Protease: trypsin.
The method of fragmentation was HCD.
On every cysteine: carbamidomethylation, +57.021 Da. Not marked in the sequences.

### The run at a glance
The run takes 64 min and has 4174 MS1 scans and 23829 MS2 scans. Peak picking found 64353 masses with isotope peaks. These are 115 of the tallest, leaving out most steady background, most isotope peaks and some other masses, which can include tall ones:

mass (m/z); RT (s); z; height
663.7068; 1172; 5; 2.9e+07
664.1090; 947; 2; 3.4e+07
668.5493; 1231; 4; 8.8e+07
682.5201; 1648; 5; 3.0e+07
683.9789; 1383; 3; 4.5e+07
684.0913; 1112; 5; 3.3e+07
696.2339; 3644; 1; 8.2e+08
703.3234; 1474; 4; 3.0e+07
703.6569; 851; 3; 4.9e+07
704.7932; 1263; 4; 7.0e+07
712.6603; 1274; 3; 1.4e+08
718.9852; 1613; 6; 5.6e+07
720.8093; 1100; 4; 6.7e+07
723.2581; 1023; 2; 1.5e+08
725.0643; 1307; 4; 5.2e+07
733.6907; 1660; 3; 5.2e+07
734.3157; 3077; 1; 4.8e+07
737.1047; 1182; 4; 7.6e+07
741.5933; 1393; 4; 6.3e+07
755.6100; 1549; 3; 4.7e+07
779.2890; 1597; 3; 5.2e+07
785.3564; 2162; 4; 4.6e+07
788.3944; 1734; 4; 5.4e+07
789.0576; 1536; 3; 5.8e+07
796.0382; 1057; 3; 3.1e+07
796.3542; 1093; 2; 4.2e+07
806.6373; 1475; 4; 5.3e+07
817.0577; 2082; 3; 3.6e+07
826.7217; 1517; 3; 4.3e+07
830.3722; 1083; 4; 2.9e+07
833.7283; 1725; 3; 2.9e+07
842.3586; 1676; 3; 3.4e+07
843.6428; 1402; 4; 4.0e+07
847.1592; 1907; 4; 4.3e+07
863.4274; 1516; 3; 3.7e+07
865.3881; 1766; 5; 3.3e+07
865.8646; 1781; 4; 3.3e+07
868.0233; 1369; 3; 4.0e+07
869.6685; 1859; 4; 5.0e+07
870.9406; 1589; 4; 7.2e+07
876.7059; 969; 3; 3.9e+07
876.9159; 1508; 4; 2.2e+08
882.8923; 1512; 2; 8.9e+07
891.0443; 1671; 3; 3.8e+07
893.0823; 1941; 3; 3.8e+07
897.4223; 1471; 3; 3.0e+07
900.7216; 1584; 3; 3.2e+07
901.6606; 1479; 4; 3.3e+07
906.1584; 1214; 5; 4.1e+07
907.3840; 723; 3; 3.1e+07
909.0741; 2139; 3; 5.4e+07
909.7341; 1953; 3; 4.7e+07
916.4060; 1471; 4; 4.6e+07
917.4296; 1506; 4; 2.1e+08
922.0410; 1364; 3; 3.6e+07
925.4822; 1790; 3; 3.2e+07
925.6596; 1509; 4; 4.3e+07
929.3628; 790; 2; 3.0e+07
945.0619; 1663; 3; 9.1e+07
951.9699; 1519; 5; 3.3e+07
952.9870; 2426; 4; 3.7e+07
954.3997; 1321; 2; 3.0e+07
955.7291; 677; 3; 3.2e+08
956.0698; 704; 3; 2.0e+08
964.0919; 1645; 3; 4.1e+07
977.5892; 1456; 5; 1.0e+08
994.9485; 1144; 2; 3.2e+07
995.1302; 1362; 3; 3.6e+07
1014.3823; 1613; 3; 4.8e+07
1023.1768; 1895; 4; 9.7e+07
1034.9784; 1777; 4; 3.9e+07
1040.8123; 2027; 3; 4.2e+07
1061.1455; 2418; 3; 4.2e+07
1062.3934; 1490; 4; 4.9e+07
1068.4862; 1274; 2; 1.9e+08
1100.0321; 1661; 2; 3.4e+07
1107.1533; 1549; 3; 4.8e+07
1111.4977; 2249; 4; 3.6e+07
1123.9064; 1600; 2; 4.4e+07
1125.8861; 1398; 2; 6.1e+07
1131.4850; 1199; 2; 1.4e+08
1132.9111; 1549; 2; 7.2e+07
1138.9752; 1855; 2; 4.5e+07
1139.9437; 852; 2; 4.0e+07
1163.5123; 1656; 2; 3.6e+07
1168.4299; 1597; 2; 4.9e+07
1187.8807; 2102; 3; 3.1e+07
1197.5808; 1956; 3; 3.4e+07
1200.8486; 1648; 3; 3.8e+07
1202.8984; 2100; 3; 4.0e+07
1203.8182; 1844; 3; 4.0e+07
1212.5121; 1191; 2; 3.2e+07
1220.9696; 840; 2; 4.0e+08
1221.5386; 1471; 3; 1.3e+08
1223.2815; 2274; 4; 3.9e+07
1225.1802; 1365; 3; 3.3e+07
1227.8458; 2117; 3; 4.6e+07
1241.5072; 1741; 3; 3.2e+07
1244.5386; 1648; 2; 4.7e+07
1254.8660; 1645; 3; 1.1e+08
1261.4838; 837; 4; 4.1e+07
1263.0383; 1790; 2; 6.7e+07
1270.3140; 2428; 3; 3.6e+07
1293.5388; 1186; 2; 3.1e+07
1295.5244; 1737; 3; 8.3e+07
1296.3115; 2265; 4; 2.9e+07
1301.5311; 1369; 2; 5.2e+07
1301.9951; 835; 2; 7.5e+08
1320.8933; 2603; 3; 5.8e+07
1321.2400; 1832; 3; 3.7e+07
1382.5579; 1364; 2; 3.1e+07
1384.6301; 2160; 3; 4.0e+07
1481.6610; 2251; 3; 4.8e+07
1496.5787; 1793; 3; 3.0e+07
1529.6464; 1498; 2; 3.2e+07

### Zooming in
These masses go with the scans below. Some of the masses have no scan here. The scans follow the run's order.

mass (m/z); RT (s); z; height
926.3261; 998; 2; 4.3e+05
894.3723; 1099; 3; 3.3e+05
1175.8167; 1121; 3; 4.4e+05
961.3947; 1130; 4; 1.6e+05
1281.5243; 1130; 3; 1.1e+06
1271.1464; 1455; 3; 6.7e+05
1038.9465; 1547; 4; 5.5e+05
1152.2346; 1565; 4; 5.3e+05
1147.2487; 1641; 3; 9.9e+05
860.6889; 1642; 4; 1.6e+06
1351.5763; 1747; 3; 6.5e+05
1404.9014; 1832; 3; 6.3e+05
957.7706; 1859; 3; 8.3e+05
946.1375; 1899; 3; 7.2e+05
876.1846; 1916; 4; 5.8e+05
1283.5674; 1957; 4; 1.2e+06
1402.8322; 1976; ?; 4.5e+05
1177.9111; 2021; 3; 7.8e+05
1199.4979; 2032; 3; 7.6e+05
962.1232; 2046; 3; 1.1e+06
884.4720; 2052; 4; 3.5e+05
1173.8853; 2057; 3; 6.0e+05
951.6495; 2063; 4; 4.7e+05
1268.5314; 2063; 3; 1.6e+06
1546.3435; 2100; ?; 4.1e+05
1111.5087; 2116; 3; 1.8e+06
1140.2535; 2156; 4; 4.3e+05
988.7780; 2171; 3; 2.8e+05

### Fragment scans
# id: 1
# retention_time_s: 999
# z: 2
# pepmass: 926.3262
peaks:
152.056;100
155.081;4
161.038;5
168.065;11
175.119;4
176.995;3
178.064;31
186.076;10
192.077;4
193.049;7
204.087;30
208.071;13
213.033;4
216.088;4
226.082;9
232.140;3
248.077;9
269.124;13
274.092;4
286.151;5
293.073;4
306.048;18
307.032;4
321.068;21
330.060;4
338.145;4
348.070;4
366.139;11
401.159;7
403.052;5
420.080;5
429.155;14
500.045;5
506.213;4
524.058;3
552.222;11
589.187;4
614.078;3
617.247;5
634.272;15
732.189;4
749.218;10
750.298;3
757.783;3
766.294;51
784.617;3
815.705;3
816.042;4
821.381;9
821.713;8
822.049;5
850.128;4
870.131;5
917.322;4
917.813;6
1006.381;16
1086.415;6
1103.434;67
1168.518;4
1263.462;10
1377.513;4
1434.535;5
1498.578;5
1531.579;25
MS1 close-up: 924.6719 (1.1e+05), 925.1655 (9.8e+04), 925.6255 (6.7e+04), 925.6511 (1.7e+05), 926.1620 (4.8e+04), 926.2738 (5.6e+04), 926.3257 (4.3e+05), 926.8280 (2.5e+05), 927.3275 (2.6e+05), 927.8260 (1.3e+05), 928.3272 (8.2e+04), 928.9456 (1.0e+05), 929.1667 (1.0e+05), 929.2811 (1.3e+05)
Marked peaks:
175.119,y1
232.140,y2
506.213,y4
634.272,y5
1006.381,y8
1103.434,y9
552.222,y9^2+
1263.462,y10
1377.513,y11
1434.535,y12
1531.579,y13
766.294,y13^2+
321.068,b2
589.187,b5
749.218,b6
617.247,y5-NH3
1086.415,y9-NH3
757.783,y13-NH3^2+
732.189,b6-NH3
293.073,a2
917.322,precursor-H2O^2+
917.813,precursor-NH3^2+
155.081,internal PG
269.124,internal PGN
429.155,internal CPGN
Top hit: CCPGNCPPCDQNCGR
Probability: 0.99

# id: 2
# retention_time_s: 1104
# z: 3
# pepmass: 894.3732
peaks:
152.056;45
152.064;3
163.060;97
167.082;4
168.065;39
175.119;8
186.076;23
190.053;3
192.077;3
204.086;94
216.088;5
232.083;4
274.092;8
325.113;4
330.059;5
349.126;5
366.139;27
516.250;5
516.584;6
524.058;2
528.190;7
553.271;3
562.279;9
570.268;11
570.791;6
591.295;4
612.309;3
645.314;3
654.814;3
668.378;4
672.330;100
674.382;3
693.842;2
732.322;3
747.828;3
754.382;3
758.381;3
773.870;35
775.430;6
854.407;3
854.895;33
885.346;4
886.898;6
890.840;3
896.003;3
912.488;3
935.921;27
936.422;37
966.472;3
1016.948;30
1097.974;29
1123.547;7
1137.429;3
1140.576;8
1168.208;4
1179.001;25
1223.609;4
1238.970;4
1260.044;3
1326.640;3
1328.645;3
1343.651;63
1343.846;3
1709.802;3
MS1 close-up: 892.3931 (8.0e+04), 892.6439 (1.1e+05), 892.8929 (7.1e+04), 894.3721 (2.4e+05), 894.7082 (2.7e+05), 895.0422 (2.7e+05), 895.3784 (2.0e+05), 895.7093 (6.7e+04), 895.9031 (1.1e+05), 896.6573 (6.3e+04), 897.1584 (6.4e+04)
Marked peaks:
175.119,y1
674.382,y6
775.430,y7
912.488,y8
349.126,b3-NH3
168.065,oxonium HexNAc-2H2O
186.076,oxonium HexNAc-H2O
204.086,oxonium HexNAc
366.139,oxonium HexHexNAc
516.250,Y2^3+
528.190,oxonium Hex2HexNAc
570.268,Y3^3+
570.791,Y0^2+
672.330,Y1^2+
773.870,Y2^2+
854.895,Y3^2+
935.921,Y4^2+
1016.948,Y5^2+
1140.576,Y0
1343.651,Y1
516.584,Y2^3+ iso1
936.422,Y4^2+ iso1
Top hit: NNHTASILDR with an N-glycan of about 1541 Da, composition not settled
Probability: 0.90

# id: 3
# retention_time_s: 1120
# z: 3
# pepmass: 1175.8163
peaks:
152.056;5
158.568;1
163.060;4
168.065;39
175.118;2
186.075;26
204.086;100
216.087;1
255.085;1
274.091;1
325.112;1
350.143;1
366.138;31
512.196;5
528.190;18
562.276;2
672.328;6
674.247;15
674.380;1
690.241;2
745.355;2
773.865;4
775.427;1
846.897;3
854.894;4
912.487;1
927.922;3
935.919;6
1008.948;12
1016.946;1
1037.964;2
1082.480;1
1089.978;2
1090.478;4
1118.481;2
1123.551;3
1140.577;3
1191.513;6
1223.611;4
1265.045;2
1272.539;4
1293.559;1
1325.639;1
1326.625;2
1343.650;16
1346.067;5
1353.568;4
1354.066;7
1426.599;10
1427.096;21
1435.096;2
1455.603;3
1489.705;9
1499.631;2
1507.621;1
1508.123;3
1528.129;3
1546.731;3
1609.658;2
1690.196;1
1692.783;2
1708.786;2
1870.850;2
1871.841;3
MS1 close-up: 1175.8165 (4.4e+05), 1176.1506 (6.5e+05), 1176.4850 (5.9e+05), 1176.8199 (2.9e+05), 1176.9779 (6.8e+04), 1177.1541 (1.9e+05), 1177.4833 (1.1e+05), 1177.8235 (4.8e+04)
Marked peaks:
175.118,y1
674.380,y6
775.427,y7
912.487,y8
168.065,oxonium HexNAc-2H2O
186.075,oxonium HexNAc-H2O
204.086,oxonium HexNAc
366.138,oxonium HexHexNAc
512.196,oxonium HexHexNAcFuc
528.190,oxonium Hex2HexNAc
672.328,Y1^2+
745.355,Y1+Fuc^2+
773.865,Y2^2+
846.897,Y2+Fuc^2+
854.894,Y3^2+
935.919,Y4^2+
1016.946,Y5^2+
1140.577,Y0
1343.650,Y1
1489.705,Y1+Fuc
1546.731,Y2
1692.783,Y2+Fuc
1708.786,Y3
1870.850,Y4
1871.841,Y4 iso1
Top hit: NNHTASILDR plus an N-glycan near 2385 Da; its composition is open
Probability: 0.90

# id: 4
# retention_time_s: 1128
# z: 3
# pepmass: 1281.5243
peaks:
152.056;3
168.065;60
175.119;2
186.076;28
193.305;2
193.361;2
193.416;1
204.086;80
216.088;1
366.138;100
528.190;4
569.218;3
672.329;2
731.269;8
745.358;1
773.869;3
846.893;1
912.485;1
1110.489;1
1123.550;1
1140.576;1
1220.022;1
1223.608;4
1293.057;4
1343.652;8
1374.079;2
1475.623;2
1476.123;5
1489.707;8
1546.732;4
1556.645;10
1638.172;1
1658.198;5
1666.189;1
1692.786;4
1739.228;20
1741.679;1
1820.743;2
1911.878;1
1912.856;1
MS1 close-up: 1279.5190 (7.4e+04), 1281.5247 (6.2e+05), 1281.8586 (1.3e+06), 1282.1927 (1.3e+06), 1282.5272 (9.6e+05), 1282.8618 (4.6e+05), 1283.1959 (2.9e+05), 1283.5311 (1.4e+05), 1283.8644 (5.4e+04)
Marked peaks:
175.119,y1
912.485,y8
168.065,oxonium HexNAc-2H2O
186.076,oxonium HexNAc-H2O
204.086,oxonium HexNAc
366.138,oxonium HexHexNAc
528.190,oxonium Hex2HexNAc
672.329,Y1^2+
745.358,Y1+Fuc^2+
773.869,Y2^2+
846.893,Y2+Fuc^2+
1140.576,Y0
1343.652,Y1
1489.707,Y1+Fuc
1546.732,Y2
1692.786,Y2+Fuc
Top hit: NN(HexNAc7Hex7Fuc1)HTASILDR
Probability: 0.90

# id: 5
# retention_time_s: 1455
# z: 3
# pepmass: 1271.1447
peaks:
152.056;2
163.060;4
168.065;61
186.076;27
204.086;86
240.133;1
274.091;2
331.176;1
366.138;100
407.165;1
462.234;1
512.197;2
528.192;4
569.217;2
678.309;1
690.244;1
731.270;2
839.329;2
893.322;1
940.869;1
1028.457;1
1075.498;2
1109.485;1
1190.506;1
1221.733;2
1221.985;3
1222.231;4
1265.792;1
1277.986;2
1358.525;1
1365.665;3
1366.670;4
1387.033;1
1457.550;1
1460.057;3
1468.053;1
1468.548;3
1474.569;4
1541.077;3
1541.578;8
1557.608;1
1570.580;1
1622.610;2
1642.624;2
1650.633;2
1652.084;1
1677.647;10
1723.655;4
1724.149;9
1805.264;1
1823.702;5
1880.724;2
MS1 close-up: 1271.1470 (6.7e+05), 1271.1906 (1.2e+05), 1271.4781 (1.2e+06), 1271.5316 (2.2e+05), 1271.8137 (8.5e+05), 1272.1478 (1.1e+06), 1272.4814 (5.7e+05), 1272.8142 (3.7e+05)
Marked peaks: none made
Top hit: not identified

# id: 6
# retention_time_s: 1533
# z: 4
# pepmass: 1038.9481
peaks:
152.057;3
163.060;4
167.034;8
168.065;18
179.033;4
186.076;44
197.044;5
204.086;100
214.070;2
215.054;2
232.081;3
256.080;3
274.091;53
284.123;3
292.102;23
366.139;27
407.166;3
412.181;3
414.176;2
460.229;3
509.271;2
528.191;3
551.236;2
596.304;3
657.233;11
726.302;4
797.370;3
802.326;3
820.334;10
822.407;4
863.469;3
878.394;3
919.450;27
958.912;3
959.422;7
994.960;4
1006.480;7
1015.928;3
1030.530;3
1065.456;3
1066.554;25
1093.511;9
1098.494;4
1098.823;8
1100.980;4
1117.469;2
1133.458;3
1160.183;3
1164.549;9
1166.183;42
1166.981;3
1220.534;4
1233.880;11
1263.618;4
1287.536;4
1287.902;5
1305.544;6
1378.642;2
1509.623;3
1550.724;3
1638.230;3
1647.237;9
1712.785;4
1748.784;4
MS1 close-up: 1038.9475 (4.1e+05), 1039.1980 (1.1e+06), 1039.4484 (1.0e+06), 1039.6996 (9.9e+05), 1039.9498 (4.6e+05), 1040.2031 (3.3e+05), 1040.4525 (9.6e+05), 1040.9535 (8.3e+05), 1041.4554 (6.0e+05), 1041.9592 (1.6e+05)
Marked peaks:
509.271,y4
596.304,y5
919.450,y8
460.229,y8^2+
1006.480,y9
1093.511,y10
1164.549,y11
1263.618,y12
1378.642,y13
994.960,y19^2+
414.176,b3
551.236,b4
820.334,b7
1133.458,b10
1305.544,b12
1015.928,b19^2+
1065.456,b20^2+
1100.980,b21^2+
802.326,b7-H2O
1287.536,b12-H2O
168.065,oxonium HexNAc-2H2O
186.076,oxonium HexNAc-H2O
204.086,oxonium HexNAc
274.091,oxonium NeuAc-H2O
292.102,oxonium NeuAc
366.139,oxonium HexHexNAc
657.233,oxonium HexHexNAcNeuAc
1098.494,Y0^3+
1166.183,Y1^3+
1647.237,Y0^2+
1748.784,Y1^2+
284.123,internal PGE
407.166,internal HGPD
412.181,internal PGEQ
1098.823,Y0^3+ iso1
Top hit: EFHHGPDPTDTAPGEQAQDVASSPPESSFQK + O-linked sugar of composition HexNAc2Hex1NeuAc1 (+859.307 Da) (site open)
Probability: 0.90

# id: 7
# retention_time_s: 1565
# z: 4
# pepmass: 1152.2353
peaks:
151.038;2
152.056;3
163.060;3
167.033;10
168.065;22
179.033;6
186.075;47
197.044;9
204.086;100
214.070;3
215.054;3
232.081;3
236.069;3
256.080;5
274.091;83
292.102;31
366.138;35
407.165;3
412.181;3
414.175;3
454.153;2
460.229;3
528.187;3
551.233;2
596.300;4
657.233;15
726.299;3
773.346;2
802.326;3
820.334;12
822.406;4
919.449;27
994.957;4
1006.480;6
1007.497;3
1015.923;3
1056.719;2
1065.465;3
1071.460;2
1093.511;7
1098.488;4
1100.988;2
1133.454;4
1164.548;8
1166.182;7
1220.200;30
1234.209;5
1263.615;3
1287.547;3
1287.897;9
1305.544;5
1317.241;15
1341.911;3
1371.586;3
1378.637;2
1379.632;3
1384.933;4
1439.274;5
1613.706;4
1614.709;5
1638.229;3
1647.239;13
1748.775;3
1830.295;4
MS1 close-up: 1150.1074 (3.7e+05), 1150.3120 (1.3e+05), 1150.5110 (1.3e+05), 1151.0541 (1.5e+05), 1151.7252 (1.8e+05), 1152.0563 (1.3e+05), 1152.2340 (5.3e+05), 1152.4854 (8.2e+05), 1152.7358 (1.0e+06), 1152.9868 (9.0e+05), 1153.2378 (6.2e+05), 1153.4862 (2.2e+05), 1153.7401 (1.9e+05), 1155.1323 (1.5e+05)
Marked peaks:
596.300,y5
919.449,y8
460.229,y8^2+
1006.480,y9
1093.511,y10
1164.548,y11
1263.615,y12
1378.637,y13
994.957,y19^2+
414.175,b3
551.233,b4
820.334,b7
1133.454,b10
1305.544,b12
1015.923,b19^2+
1065.465,b20^2+
1100.988,b21^2+
802.326,b7-H2O
1287.547,b12-H2O
168.065,oxonium HexNAc-2H2O
186.075,oxonium HexNAc-H2O
204.086,oxonium HexNAc
274.091,oxonium NeuAc-H2O
292.102,oxonium NeuAc
366.138,oxonium HexHexNAc
528.187,oxonium Hex2HexNAc
657.233,oxonium HexHexNAcNeuAc
1098.488,Y0^3+
1166.182,Y1^3+
1647.239,Y0^2+
1748.775,Y1^2+
407.165,internal HGPD
412.181,internal PGEQ
1379.632,y13 iso1
Top hit: EFHHGPDPTDTAPGEQAQDVASSPPESSFQK plus O-linked sugar of composition HexNAc2Hex2NeuAc2 (+1312.455 Da), site not determined
Probability: 0.90

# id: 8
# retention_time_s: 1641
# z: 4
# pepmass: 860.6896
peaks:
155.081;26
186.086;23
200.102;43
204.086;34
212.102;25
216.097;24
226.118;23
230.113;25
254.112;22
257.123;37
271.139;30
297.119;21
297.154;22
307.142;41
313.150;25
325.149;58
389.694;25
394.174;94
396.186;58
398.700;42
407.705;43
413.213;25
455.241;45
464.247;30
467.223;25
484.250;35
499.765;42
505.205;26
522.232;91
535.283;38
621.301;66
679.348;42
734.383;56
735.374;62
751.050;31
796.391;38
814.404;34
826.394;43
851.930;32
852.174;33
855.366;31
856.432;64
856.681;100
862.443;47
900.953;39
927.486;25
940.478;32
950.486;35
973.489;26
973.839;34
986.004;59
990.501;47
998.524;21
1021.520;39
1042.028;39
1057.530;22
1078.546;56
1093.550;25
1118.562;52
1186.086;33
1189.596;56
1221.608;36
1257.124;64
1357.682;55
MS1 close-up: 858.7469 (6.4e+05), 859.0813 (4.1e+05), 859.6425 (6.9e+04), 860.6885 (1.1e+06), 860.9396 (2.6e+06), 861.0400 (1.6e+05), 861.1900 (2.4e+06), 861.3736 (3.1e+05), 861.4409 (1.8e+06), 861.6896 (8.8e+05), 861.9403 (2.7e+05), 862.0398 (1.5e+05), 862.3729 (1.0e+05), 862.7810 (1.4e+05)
Marked peaks:
307.142,y2
394.174,y3
522.232,y4
621.301,y5
734.383,y6
862.443,y7
990.501,y8
1118.562,y9
1189.596,y10
1357.682,y12
679.348,y12^2+
900.953,y16^2+
950.486,y17^2+
986.004,y18^2+
1021.520,y19^2+
1078.546,y20^2+
1186.086,y22^2+
1221.608,y23^2+
1257.124,y24^2+
200.102,b2
271.139,b3
413.213,b5
484.250,b6
814.404,b9
927.486,b10
998.524,b11
1042.028,b22^2+
505.205,y4-NH3
254.112,b3-NH3
325.149,b4-NH3
396.186,b5-NH3
467.223,b6-NH3
796.391,b9-H2O
856.432,precursor-NH3^4+
186.086,internal NA
212.102,internal NP
216.097,internal SQ
230.113,internal TQ
257.123,internal QQ
856.681,precursor-NH3^4+ iso1
Top hit: QAAAAATQTIAASQNAAVSNKNPAAQQQLVQSCK
Probability: 0.99

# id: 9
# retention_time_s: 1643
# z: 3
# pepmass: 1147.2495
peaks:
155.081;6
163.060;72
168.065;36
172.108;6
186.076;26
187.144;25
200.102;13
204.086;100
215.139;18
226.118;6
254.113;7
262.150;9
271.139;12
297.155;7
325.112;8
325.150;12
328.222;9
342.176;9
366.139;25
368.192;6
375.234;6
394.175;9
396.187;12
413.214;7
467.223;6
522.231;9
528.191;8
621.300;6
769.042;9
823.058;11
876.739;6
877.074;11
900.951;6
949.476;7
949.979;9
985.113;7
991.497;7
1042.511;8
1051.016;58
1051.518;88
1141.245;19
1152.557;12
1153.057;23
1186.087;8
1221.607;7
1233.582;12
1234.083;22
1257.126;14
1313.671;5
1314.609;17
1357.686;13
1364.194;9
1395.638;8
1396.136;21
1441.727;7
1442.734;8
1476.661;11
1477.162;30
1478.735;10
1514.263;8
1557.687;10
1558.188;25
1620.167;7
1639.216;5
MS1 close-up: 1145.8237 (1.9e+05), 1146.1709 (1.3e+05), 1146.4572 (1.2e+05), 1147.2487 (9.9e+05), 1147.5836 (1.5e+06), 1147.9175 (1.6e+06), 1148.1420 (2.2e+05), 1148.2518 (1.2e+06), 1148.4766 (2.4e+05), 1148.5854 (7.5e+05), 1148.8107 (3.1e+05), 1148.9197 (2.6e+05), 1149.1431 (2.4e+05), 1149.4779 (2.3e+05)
Same neutral mass as scan 8, at another charge and at about the same time. The peaks in common include that scan's y3, y4, y5, y12, y16^2+, y22^2+, y23^2+ and y24^2+.
Marked peaks:
394.175,y3
522.231,y4
621.300,y5
1357.686,y12
900.951,y16^2+
1186.087,y22^2+
1221.607,y23^2+
1257.126,y24^2+
1313.671,y25^2+
1364.194,y26^2+
1478.735,y28^2+
1514.263,y29^2+
200.102,b2
271.139,b3
342.176,b4
413.214,b5
254.113,b3-NH3
325.150,b4-NH3
396.187,b5-NH3
467.223,b6-NH3
172.108,a2
1141.245,precursor-H2O^3+
368.192,internal PAAQ
Top hit: QAAAAATQTIAASQNAAVSNKNPAAQQQLVQSCK
Probability: 0.90

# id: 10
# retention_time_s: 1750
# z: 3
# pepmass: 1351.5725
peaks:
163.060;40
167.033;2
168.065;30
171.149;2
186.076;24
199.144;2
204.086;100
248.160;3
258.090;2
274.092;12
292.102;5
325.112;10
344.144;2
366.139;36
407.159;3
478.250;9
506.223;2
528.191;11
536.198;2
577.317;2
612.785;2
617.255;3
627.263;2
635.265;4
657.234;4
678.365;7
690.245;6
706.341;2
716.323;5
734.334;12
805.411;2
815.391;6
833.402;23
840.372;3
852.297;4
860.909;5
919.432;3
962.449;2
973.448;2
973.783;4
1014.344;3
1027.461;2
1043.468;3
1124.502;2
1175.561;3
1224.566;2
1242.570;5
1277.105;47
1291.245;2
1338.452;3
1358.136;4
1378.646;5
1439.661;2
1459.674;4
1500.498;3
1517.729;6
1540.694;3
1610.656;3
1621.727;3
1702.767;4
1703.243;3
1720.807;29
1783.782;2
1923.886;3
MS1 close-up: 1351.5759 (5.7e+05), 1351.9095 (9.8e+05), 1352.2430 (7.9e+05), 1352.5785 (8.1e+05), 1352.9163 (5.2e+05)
Marked peaks:
248.160,y2
478.250,y4
577.317,y5
678.365,y6
1517.729,y14
199.144,b2
734.334,b7
833.402,b8
716.323,b7-H2O
815.391,b8-H2O
171.149,a2
706.341,a7
805.411,a8
168.065,oxonium HexNAc-2H2O
186.076,oxonium HexNAc-H2O
204.086,oxonium HexNAc
366.139,oxonium HexHexNAc
528.191,oxonium Hex2HexNAc
919.432,Y2^3+
973.448,Y3^3+
1027.461,Y4^3+
1175.561,Y0^2+
1277.105,Y1^2+
1378.646,Y2^2+
1540.694,Y4^2+
1621.727,Y5^2+
344.144,internal DEV
627.263,internal PPTSDE
973.783,Y3^3+ iso1
Top hit: VVGSFDEVPPTSDENVTVTETK with an N-glycan of about 1703 Da, composition not settled
Probability: 0.90

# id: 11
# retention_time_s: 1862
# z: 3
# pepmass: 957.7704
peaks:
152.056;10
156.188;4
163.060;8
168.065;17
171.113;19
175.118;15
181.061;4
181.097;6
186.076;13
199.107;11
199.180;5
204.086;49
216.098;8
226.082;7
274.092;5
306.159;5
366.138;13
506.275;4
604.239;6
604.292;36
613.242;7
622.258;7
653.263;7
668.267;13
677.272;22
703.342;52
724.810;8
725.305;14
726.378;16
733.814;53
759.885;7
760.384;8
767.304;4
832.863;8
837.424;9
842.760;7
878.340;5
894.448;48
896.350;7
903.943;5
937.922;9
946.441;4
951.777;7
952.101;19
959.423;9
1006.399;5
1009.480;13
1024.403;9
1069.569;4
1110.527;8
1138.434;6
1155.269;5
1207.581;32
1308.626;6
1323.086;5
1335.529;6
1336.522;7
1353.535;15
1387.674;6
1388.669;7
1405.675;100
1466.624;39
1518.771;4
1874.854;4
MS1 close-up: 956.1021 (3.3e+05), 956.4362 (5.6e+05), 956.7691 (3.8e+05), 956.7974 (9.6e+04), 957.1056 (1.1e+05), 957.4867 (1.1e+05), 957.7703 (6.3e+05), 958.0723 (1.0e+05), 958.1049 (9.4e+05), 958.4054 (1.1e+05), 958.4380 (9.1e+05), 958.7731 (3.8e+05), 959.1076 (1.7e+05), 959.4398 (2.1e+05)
Marked peaks:
175.118,y1
306.159,y2
506.275,y4
837.424,y7
894.448,y8
1009.480,y9
1110.527,y10
1207.581,y11
604.292,y11^2+
1308.626,y12
1405.675,y13
703.342,y13^2+
1518.771,y14
759.885,y14^2+
653.263,b6
767.304,b7
896.350,b8
1024.403,b9
1138.434,b10
613.242,b11^2+
1353.535,b12
677.272,b12^2+
1466.624,b13
733.814,b13^2+
832.863,b15^2+
1387.674,y13-H2O
226.082,b2-H2O
878.340,b8-H2O
1006.399,b9-H2O
604.239,b11-H2O^2+
1335.529,b12-H2O
1336.522,b12-NH3
668.267,b12-H2O^2+
724.810,b13-H2O^2+
725.305,b13-NH3^2+
216.098,a2
951.777,precursor-H2O^3+
952.101,precursor-NH3^3+
171.113,internal PT-CO
181.097,internal PT-H2O
199.107,internal PT
760.384,y14^2+ iso1
1388.669,y13-H2O iso1
Top hit: ENNSAHNEQNSQIPTPTDGPSFTVMR
Probability: 0.99

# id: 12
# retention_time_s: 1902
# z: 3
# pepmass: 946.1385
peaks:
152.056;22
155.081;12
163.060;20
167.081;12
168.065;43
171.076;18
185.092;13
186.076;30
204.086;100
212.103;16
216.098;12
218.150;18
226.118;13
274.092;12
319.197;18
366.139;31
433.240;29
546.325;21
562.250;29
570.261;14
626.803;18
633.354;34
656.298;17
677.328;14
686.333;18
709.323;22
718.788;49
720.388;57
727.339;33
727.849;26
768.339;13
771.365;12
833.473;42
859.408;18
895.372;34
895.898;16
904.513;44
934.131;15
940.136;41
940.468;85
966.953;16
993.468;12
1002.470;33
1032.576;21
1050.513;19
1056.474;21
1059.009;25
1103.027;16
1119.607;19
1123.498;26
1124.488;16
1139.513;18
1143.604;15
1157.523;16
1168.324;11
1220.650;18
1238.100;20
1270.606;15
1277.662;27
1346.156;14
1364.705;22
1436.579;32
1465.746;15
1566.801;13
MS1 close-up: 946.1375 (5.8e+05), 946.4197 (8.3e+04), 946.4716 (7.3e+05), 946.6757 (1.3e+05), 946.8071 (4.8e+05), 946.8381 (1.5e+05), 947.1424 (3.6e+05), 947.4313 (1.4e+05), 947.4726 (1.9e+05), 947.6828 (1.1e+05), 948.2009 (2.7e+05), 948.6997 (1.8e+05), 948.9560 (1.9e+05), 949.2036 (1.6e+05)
Marked peaks:
218.150,y2
319.197,y3
433.240,y4
546.325,y5
633.354,y6
720.388,y7
833.473,y8
904.513,y9
1032.576,y10
1119.607,y11
1220.650,y12
1277.662,y13
1364.705,y14
1465.746,y15
1566.801,y16
656.298,b7
727.339,b8
1056.474,b11
1157.523,b12
1270.606,b13
686.333,b14^2+
859.408,b18^2+
966.953,b20^2+
1002.470,b21^2+
1059.009,b22^2+
155.081,b2-H2O
212.103,b3-H2O
709.323,b8-H2O
1139.513,b12-H2O
570.261,b12-H2O^2+
626.803,b13-H2O^2+
677.328,b14-H2O^2+
727.849,b15-H2O^2+
771.365,b16-H2O^2+
993.468,b21-H2O^2+
1050.513,b22-NH3^2+
940.136,precursor-H2O^3+
940.468,precursor-NH3^3+
216.098,internal SQ
Top hit: ATGSTHTAPTMTLTTSGTSQALSSLNTAK
Probability: 0.99

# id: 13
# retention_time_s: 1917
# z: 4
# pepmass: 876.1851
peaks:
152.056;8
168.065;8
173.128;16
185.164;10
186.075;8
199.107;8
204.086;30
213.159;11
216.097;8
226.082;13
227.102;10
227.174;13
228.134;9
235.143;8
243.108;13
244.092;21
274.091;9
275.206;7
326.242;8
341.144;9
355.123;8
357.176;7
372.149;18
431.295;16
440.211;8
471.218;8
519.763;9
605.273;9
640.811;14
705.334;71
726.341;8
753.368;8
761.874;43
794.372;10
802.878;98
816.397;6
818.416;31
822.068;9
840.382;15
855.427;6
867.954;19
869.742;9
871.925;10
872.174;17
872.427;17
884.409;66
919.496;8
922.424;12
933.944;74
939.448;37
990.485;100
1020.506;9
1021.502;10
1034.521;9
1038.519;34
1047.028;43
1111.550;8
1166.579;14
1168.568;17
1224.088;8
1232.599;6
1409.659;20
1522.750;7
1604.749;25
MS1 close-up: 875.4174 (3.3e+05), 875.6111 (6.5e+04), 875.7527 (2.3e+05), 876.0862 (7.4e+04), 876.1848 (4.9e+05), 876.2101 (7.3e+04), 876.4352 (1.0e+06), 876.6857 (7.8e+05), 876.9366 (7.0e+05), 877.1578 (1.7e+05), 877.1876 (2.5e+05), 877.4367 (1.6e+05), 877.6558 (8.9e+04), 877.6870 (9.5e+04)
Marked peaks:
275.206,y2
431.295,y4
919.496,y8
1034.521,y9
1604.749,y14
802.878,y14^2+
884.409,y15^2+
933.944,y16^2+
990.485,y17^2+
1047.028,y18^2+
1111.550,y19^2+
1168.568,y20^2+
1232.599,y21^2+
822.068,y21^3+
726.341,b7
840.382,b8
939.448,b9
1038.519,b10
1166.579,b11
1409.659,b13
1522.750,b14
794.372,y14-NH3^2+
1224.088,y21-NH3^2+
922.424,b9-NH3
1020.506,b10-H2O
173.128,a2
871.925,precursor-NH3^4+
185.164,internal IV-CO
199.107,internal PE-CO
213.159,internal IV
216.097,internal NT
226.082,internal EN-H2O
227.102,internal PE
227.174,internal II
228.134,internal VQ
243.108,internal NQ
244.092,internal EN
326.242,internal IIV
341.144,internal PEN
357.176,internal NEI
372.149,internal NQE
471.218,internal QENV
872.174,precursor-NH3^4+ iso1
872.427,precursor-NH3^4+ iso2
1021.502,b10-H2O iso1
Top hit: SLGPNQENVVQNEIIVYPENTEDNMKN(deam)GVKK
Probability: 0.85
Also possible: SLGPNQENVVQNEIIVYPENTEDN(deam)MKNGVKK, 0.10
Localization is not certain.

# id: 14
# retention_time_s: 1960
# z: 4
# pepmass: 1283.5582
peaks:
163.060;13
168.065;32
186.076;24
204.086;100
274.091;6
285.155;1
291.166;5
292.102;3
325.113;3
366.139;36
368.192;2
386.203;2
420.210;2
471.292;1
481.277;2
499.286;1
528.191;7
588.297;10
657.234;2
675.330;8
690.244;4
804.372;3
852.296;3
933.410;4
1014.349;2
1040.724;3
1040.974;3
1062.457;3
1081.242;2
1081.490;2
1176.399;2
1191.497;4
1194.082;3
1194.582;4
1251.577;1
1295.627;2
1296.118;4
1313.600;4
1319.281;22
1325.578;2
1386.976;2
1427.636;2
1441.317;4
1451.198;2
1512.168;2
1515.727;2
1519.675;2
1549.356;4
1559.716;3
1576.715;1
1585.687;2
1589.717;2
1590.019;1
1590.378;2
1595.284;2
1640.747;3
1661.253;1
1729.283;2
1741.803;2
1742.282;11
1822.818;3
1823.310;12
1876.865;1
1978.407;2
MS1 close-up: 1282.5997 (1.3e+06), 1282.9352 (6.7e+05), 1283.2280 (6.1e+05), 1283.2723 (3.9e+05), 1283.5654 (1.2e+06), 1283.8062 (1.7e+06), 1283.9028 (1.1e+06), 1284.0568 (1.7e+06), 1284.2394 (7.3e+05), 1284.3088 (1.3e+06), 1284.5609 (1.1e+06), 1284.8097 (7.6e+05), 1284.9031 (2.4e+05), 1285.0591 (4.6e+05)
Marked peaks:
291.166,y3
420.210,y4
588.297,y6
675.330,y7
804.372,y8
933.410,y9
1062.457,y10
1191.497,y11
1519.675,y14
285.155,b3
386.203,b4
499.286,b5
368.192,b4-H2O
481.277,b5-H2O
471.292,a5
168.065,oxonium HexNAc-2H2O
186.076,oxonium HexNAc-H2O
204.086,oxonium HexNAc
366.139,oxonium HexHexNAc
528.191,oxonium Hex2HexNAc
1251.577,Y0^3+
1319.281,Y1^3+
1386.976,Y2^3+
1876.865,Y0^2+
1978.407,Y1^2+
Top hit: LGNTISSLFGGGTTPDAKENGTDTVQEEEESPAEGSK carrying about 1378 Da of N-glycan of unsettled composition
Probability: 0.90

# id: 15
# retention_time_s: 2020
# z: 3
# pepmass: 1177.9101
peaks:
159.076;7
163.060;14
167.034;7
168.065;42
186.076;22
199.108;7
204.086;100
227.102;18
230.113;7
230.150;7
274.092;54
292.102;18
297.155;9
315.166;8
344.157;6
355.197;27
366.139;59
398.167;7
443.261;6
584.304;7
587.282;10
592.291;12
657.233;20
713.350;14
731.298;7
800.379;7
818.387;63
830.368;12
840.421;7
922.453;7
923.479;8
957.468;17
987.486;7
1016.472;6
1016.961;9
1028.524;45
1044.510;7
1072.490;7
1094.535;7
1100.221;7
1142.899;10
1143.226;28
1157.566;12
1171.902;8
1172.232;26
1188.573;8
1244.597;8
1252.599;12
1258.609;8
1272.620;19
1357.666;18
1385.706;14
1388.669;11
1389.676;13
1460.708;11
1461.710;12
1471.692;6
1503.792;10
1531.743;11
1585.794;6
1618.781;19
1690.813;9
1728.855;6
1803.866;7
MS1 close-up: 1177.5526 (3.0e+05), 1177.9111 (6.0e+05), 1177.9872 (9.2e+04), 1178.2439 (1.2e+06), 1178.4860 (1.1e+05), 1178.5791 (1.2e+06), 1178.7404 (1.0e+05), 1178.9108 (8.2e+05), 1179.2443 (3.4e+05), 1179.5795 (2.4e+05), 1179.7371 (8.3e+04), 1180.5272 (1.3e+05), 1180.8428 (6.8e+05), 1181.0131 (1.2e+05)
Marked peaks:
592.291,y5
818.387,y7
1028.524,y9
1157.566,y10
1258.609,y11
1460.708,y13
1531.743,y14
1618.781,y15
1803.866,y17
1244.597,y24^2+
315.166,b4
443.261,b5
840.421,b10
987.486,b11
1044.510,b12
587.282,b13^2+
1272.620,b14
1385.706,b15
1728.855,b19
957.468,b21^2+
1252.599,b27^2+
1357.666,b29^2+
800.379,y7-H2O
297.155,b4-H2O
1461.710,b31-H2O^2+
1171.902,precursor-H2O^3+
1172.232,precursor-NH3^3+
230.113,internal SAA
344.157,internal NSAA
355.197,internal PEK
398.167,internal PAGGD
584.304,internal PEKTQ
713.350,internal PEKTQE
Top hit: VGGTKPAGGDFGEVLNSAANASATTTEPLPEKTQES
Probability: 0.90

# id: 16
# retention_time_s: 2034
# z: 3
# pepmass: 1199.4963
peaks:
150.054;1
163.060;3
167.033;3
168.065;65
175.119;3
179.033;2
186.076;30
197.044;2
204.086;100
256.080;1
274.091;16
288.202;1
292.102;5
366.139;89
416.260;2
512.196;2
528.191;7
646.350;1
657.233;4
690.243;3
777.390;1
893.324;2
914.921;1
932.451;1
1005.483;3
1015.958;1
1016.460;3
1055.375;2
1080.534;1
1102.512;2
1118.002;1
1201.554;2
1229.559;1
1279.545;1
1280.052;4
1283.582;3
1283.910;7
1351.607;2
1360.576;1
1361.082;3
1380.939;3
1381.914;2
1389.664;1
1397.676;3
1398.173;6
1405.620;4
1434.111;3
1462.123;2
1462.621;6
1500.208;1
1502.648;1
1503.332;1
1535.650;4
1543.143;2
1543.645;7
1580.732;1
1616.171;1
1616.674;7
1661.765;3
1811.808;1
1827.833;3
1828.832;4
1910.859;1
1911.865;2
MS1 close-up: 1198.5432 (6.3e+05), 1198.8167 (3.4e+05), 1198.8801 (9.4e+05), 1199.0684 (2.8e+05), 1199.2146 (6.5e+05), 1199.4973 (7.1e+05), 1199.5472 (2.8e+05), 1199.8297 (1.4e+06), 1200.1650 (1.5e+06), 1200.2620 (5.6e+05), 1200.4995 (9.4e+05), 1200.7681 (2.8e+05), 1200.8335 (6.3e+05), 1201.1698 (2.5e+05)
Marked peaks:
175.119,y1
288.202,y2
416.260,y3
646.350,y5
777.390,y6
168.065,oxonium HexNAc-2H2O
186.076,oxonium HexNAc-H2O
204.086,oxonium HexNAc
366.139,oxonium HexHexNAc
512.196,oxonium HexHexNAcFuc
528.191,oxonium Hex2HexNAc
1015.958,Y1^2+
1279.545,Y4^2+
1360.576,Y5^2+
1827.833,Y0
1280.052,Y4^2+ iso1
1361.082,Y5^2+ iso1
1828.832,Y0 iso1
Top hit: GTFTDCALANMTEQIR, glycosylated (about 1769 Da of glycan, composition uncertain)
Probability: 0.90

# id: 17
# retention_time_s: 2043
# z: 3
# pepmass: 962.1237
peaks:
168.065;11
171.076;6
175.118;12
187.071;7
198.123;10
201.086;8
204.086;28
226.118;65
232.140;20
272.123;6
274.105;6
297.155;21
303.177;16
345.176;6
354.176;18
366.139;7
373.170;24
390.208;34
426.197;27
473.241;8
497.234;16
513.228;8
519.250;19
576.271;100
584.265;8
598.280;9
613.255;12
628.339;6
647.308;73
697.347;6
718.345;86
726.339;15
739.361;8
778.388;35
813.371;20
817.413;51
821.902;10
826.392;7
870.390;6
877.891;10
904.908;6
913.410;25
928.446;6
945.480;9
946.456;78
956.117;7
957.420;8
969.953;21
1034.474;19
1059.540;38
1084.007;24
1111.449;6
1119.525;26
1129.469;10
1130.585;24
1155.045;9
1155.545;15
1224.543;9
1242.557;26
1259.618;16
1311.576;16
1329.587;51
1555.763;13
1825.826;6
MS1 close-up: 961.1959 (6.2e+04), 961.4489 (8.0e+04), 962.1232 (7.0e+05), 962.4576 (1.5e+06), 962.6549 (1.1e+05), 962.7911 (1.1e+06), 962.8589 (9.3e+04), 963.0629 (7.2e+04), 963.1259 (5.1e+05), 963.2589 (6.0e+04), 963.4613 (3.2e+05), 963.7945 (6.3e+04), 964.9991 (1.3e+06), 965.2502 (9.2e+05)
Marked peaks:
175.118,y1
232.140,y2
303.177,y3
390.208,y4
519.250,y5
576.271,y6
647.308,y7
718.345,y8
817.413,y9
946.456,y10
1059.540,y11
1130.585,y12
1259.618,y13
1555.763,y16
778.388,y16^2+
821.902,y17^2+
373.170,b4
598.280,b6
726.339,b7
813.371,b8
870.390,b9
1129.469,b12
1242.557,b13
1329.587,b14
1825.826,b19
928.446,y10-H2O
226.118,b3-H2O
1224.543,b13-H2O
1311.576,b14-H2O
345.176,a4
956.117,precursor-H2O^3+
187.071,internal GE
201.086,internal AE
272.123,internal AEA
297.155,internal PQA
354.176,internal PQQ
426.197,internal PQAE
497.234,internal PQAEA
613.255,internal PQQSGD
Top hit: VSGEPQQSGDGSLSPQAEAIEVAAGESAGR
Probability: 0.99

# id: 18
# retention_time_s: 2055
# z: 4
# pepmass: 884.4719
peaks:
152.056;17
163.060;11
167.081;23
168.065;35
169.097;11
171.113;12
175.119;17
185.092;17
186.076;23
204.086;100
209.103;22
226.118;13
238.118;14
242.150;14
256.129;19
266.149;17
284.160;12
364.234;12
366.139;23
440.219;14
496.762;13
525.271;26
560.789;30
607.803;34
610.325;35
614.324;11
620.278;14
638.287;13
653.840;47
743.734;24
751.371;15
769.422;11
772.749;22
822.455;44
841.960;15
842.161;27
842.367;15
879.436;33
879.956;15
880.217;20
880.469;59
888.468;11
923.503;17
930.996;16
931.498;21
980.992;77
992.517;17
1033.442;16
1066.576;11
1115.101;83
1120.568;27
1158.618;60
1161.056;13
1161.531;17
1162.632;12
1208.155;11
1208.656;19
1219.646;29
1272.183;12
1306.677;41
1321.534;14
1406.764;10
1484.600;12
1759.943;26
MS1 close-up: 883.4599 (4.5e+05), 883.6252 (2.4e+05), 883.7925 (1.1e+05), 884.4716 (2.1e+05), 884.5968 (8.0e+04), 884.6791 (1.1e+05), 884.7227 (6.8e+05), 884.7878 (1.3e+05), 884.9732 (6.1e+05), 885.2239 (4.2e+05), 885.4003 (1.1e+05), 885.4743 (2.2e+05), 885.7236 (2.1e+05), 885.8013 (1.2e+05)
Marked peaks:
175.119,y1
822.455,y7
923.503,y8
1162.632,y11
1759.943,y18
880.469,y18^2+
930.996,y19^2+
1066.576,y22^2+
743.734,y23^3+
772.749,y24^3+
1208.155,y25^2+
1272.183,y27^2+
209.103,b2
638.287,b7
751.371,b8
879.436,b9
440.219,b9^2+
992.517,b10
496.762,b10^2+
525.271,b11^2+
1120.568,b12
560.789,b12^2+
1219.646,b13
610.325,b13^2+
1306.677,b14
653.840,b14^2+
888.468,b19^2+
1115.101,b24^2+
1158.618,b25^2+
620.278,b7-H2O
880.217,precursor-NH3^4+
167.081,internal SP-H2O
169.097,internal PA
171.113,internal LG
185.092,internal SP
226.118,internal GPA
238.118,internal SPA-H2O
242.150,internal LQ
256.129,internal SPA
266.149,internal VSP-H2O
284.160,internal VSP
931.498,y19^2+ iso1
1208.656,y25^2+ iso1
Top hit: AHSSPASLQLGAVSPGTLTPTGVVSGPAATPTAQHLR
Probability: 0.99

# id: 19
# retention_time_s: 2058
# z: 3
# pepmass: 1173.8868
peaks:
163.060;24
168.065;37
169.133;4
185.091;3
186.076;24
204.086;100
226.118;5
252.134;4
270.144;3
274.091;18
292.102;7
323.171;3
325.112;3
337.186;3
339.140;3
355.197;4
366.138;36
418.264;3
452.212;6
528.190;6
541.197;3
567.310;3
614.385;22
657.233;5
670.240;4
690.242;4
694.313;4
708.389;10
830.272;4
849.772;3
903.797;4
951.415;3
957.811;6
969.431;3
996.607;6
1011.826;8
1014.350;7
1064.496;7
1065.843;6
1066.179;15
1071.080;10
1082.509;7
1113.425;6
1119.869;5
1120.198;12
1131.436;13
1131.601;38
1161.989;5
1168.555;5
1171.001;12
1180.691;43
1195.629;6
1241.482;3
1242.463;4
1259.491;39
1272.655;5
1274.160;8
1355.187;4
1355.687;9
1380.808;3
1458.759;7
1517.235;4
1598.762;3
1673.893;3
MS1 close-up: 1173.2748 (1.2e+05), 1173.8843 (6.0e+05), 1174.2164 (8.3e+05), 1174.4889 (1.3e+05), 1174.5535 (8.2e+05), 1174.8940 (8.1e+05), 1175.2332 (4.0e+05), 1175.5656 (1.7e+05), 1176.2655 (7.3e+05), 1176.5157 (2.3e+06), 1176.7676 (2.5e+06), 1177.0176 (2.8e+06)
Marked peaks: none made
Top hit: unassigned

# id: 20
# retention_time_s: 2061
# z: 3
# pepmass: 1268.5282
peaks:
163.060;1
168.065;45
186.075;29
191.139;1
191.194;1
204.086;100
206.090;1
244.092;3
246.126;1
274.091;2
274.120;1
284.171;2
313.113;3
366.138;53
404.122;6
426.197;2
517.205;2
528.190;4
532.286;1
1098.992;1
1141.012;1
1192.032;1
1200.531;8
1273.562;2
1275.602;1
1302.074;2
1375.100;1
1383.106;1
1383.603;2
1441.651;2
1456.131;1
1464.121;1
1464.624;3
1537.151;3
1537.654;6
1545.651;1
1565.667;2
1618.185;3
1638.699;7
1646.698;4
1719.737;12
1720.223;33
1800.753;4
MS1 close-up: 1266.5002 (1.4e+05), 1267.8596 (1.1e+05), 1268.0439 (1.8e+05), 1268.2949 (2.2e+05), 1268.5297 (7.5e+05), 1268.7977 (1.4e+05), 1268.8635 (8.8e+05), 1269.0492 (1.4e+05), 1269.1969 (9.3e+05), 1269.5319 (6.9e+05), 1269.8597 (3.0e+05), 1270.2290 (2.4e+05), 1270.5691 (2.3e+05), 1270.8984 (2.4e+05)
Marked peaks:
284.171,y2
532.286,y4
244.092,b2
404.122,b3
517.205,b4
168.065,oxonium HexNAc-2H2O
186.075,oxonium HexNAc-H2O
204.086,oxonium HexNAc
366.138,oxonium HexHexNAc
528.190,oxonium Hex2HexNAc
1098.992,Y0^2+
1200.531,Y1^2+
1273.562,Y1+Fuc^2+
1302.074,Y2^2+
1375.100,Y2+Fuc^2+
1383.106,Y3^2+
1464.121,Y4^2+
246.126,internal CI-CO
274.120,internal CI
1383.603,Y3^2+ iso1
1464.624,Y4^2+ iso1
Top hit: DQCIVDDITYNVN(HexNAc4Hex4Fuc1)DTFHK
Probability: 0.90

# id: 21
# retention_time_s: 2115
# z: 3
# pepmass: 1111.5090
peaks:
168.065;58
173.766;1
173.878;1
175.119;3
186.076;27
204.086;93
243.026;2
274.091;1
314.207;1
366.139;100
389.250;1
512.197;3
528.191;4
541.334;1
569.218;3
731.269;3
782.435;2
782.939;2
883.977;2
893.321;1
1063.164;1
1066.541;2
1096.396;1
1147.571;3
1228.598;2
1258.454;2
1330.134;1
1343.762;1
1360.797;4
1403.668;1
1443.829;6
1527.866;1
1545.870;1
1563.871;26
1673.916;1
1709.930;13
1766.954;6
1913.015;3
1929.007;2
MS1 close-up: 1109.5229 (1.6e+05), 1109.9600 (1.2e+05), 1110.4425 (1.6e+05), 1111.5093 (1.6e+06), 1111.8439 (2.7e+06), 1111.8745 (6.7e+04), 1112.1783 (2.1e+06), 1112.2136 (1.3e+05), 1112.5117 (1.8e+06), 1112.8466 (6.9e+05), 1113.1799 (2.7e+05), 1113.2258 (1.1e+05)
Marked peaks:
175.119,y1
389.250,y3
314.207,b3
541.334,b5
168.065,oxonium HexNAc-2H2O
186.076,oxonium HexNAc-H2O
204.086,oxonium HexNAc
366.139,oxonium HexHexNAc
512.197,oxonium HexHexNAcFuc
528.191,oxonium Hex2HexNAc
782.435,Y1^2+
883.977,Y2^2+
1360.797,Y0
1563.871,Y1
1709.930,Y1+Fuc
1766.954,Y2
1913.015,Y2+Fuc
1929.007,Y3
782.939,Y1^2+ iso1
Top hit: VITVQVAN(HexNAc5Hex5Fuc1)FTLR
Probability: 0.90

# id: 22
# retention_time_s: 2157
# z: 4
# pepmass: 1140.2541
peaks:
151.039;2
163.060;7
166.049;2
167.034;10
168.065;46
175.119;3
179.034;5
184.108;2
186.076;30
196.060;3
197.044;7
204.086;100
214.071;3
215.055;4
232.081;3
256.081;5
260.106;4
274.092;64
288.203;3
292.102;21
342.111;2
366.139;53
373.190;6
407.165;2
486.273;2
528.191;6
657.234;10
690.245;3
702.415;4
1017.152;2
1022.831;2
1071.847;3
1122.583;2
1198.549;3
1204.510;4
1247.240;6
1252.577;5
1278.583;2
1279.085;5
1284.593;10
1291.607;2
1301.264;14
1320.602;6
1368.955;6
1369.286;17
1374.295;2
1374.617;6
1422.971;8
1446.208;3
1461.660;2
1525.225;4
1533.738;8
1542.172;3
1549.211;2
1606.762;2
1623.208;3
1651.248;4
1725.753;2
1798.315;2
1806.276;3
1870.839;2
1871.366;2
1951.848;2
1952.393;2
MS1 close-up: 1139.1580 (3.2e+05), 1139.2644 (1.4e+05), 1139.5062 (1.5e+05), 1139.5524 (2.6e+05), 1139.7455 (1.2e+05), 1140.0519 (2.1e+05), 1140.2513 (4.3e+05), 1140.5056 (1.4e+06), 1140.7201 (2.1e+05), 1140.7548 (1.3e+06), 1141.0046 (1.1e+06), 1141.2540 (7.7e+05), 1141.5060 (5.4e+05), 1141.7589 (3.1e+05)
Marked peaks:
175.119,y1
288.203,y2
702.415,y6
260.106,b2
373.190,b3
486.273,b4
168.065,oxonium HexNAc-2H2O
186.076,oxonium HexNAc-H2O
204.086,oxonium HexNAc
274.092,oxonium NeuAc-H2O
292.102,oxonium NeuAc
366.139,oxonium HexHexNAc
528.191,oxonium Hex2HexNAc
657.234,oxonium HexHexNAcNeuAc
1022.831,Y1^3+
1198.549,Y4^3+
1252.577,Y5^3+
1533.738,Y1^2+
1606.762,Y1+Fuc^2+
Top hit: QMLIVITDGESHDHDQLN(HexNAc3Hex4Fuc1NeuAc1)DTALELR
Probability: 0.90

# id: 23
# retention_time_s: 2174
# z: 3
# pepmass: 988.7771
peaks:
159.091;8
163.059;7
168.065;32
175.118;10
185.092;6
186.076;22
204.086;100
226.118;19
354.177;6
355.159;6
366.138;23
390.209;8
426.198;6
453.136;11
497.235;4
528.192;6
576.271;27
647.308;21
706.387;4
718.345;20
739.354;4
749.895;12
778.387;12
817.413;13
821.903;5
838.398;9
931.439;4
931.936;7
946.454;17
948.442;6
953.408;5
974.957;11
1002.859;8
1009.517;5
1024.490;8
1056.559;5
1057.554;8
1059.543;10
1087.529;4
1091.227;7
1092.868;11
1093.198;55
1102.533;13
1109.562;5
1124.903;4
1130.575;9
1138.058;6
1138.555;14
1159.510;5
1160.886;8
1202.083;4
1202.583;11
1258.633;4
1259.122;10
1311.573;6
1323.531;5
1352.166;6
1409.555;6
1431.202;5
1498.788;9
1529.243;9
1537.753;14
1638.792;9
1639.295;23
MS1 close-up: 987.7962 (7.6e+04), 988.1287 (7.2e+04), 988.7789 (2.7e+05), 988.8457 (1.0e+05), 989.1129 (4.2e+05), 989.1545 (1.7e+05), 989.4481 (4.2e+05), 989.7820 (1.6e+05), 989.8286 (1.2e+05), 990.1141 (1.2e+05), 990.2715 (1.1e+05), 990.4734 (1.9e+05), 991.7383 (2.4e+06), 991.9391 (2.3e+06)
Against scan 17, the neutral mass is about 79.96 Da heavier. The peaks in common include that scan's y7, y8, y9, y10, y11, y12, y16^2+ and y17^2+. Shifted by that mass: that scan's b4 to 453.136, b14 to 1409.555.
Marked peaks:
175.118,y1
390.209,y4
576.271,y6
647.308,y7
718.345,y8
817.413,y9
946.454,y10
1059.543,y11
1130.575,y12
778.387,y16^2+
821.903,y17^2+
453.136,b4
1409.555,b14
1537.753,y16-H2O
226.118,b3-H3PO4
355.159,b4-H3PO4
1311.573,b14-H3PO4
354.177,internal PQQ
426.198,internal PQAE
497.235,internal PQAEA
Top hit: VS(ph)GEPQQSGDGSLSPQAEAIEVAAGESAGR
Probability: 0.80

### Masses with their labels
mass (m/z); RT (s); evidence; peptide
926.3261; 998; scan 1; CCPGNCPPCDQNCGR
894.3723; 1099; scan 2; NNHTASILDR with an N-glycan of about 1541 Da, composition not settled
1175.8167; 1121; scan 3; NNHTASILDR, glycosylated (about 2385 Da of glycan, composition uncertain)
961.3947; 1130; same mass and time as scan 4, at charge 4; NN(HexNAc7Hex7Fuc1)HTASILDR
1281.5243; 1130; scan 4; NN(HexNAc7Hex7Fuc1)HTASILDR
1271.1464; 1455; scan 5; unknown
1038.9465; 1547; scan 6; EFHHGPDPTDTAPGEQAQDVASSPPESSFQK, carrying O-linked sugar of composition HexNAc2Hex1NeuAc1 (+859.307 Da) at an undetermined site
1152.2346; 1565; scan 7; EFHHGPDPTDTAPGEQAQDVASSPPESSFQK, carrying O-linked sugar of composition HexNAc2Hex2NeuAc2 (+1312.455 Da) at an undetermined site
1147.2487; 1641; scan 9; QAAAAATQTIAASQNAAVSNKNPAAQQQLVQSCK
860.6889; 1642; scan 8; QAAAAATQTIAASQNAAVSNKNPAAQQQLVQSCK
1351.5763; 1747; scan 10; VVGSFDEVPPTSDENVTVTETK carrying about 1703 Da of N-glycan of unsettled composition
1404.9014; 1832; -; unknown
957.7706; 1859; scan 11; ENNSAHNEQNSQIPTPTDGPSFTVMR
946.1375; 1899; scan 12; ATGSTHTAPTMTLTTSGTSQALSSLNTAK
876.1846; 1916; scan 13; SLGPNQENVVQNEIIVYPENTEDNMKN(deam)GVKK (site uncertain)
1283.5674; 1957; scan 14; LGNTISSLFGGGTTPDAKENGTDTVQEEEESPAEGSK, glycosylated (about 1378 Da of glycan, composition uncertain)
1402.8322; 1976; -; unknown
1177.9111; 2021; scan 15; VGGTKPAGGDFGEVLNSAANASATTTEPLPEKTQES
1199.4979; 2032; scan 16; GTFTDCALANMTEQIR, glycosylated (about 1769 Da of glycan, composition uncertain)
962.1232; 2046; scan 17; VSGEPQQSGDGSLSPQAEAIEVAAGESAGR
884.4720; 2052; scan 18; AHSSPASLQLGAVSPGTLTPTGVVSGPAATPTAQHLR
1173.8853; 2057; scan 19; unknown
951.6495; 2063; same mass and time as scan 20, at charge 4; DQCIVDDITYNVN(HexNAc4Hex4Fuc1)DTFHK
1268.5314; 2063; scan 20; DQCIVDDITYNVN(HexNAc4Hex4Fuc1)DTFHK
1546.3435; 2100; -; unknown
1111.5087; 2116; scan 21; VITVQVAN(HexNAc5Hex5Fuc1)FTLR
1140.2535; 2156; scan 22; QMLIVITDGESHDHDQLN(HexNAc3Hex4Fuc1NeuAc1)DTALELR
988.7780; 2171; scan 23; VS(ph)GEPQQSGDGSLSPQAEAIEVAAGESAGR (uncertain)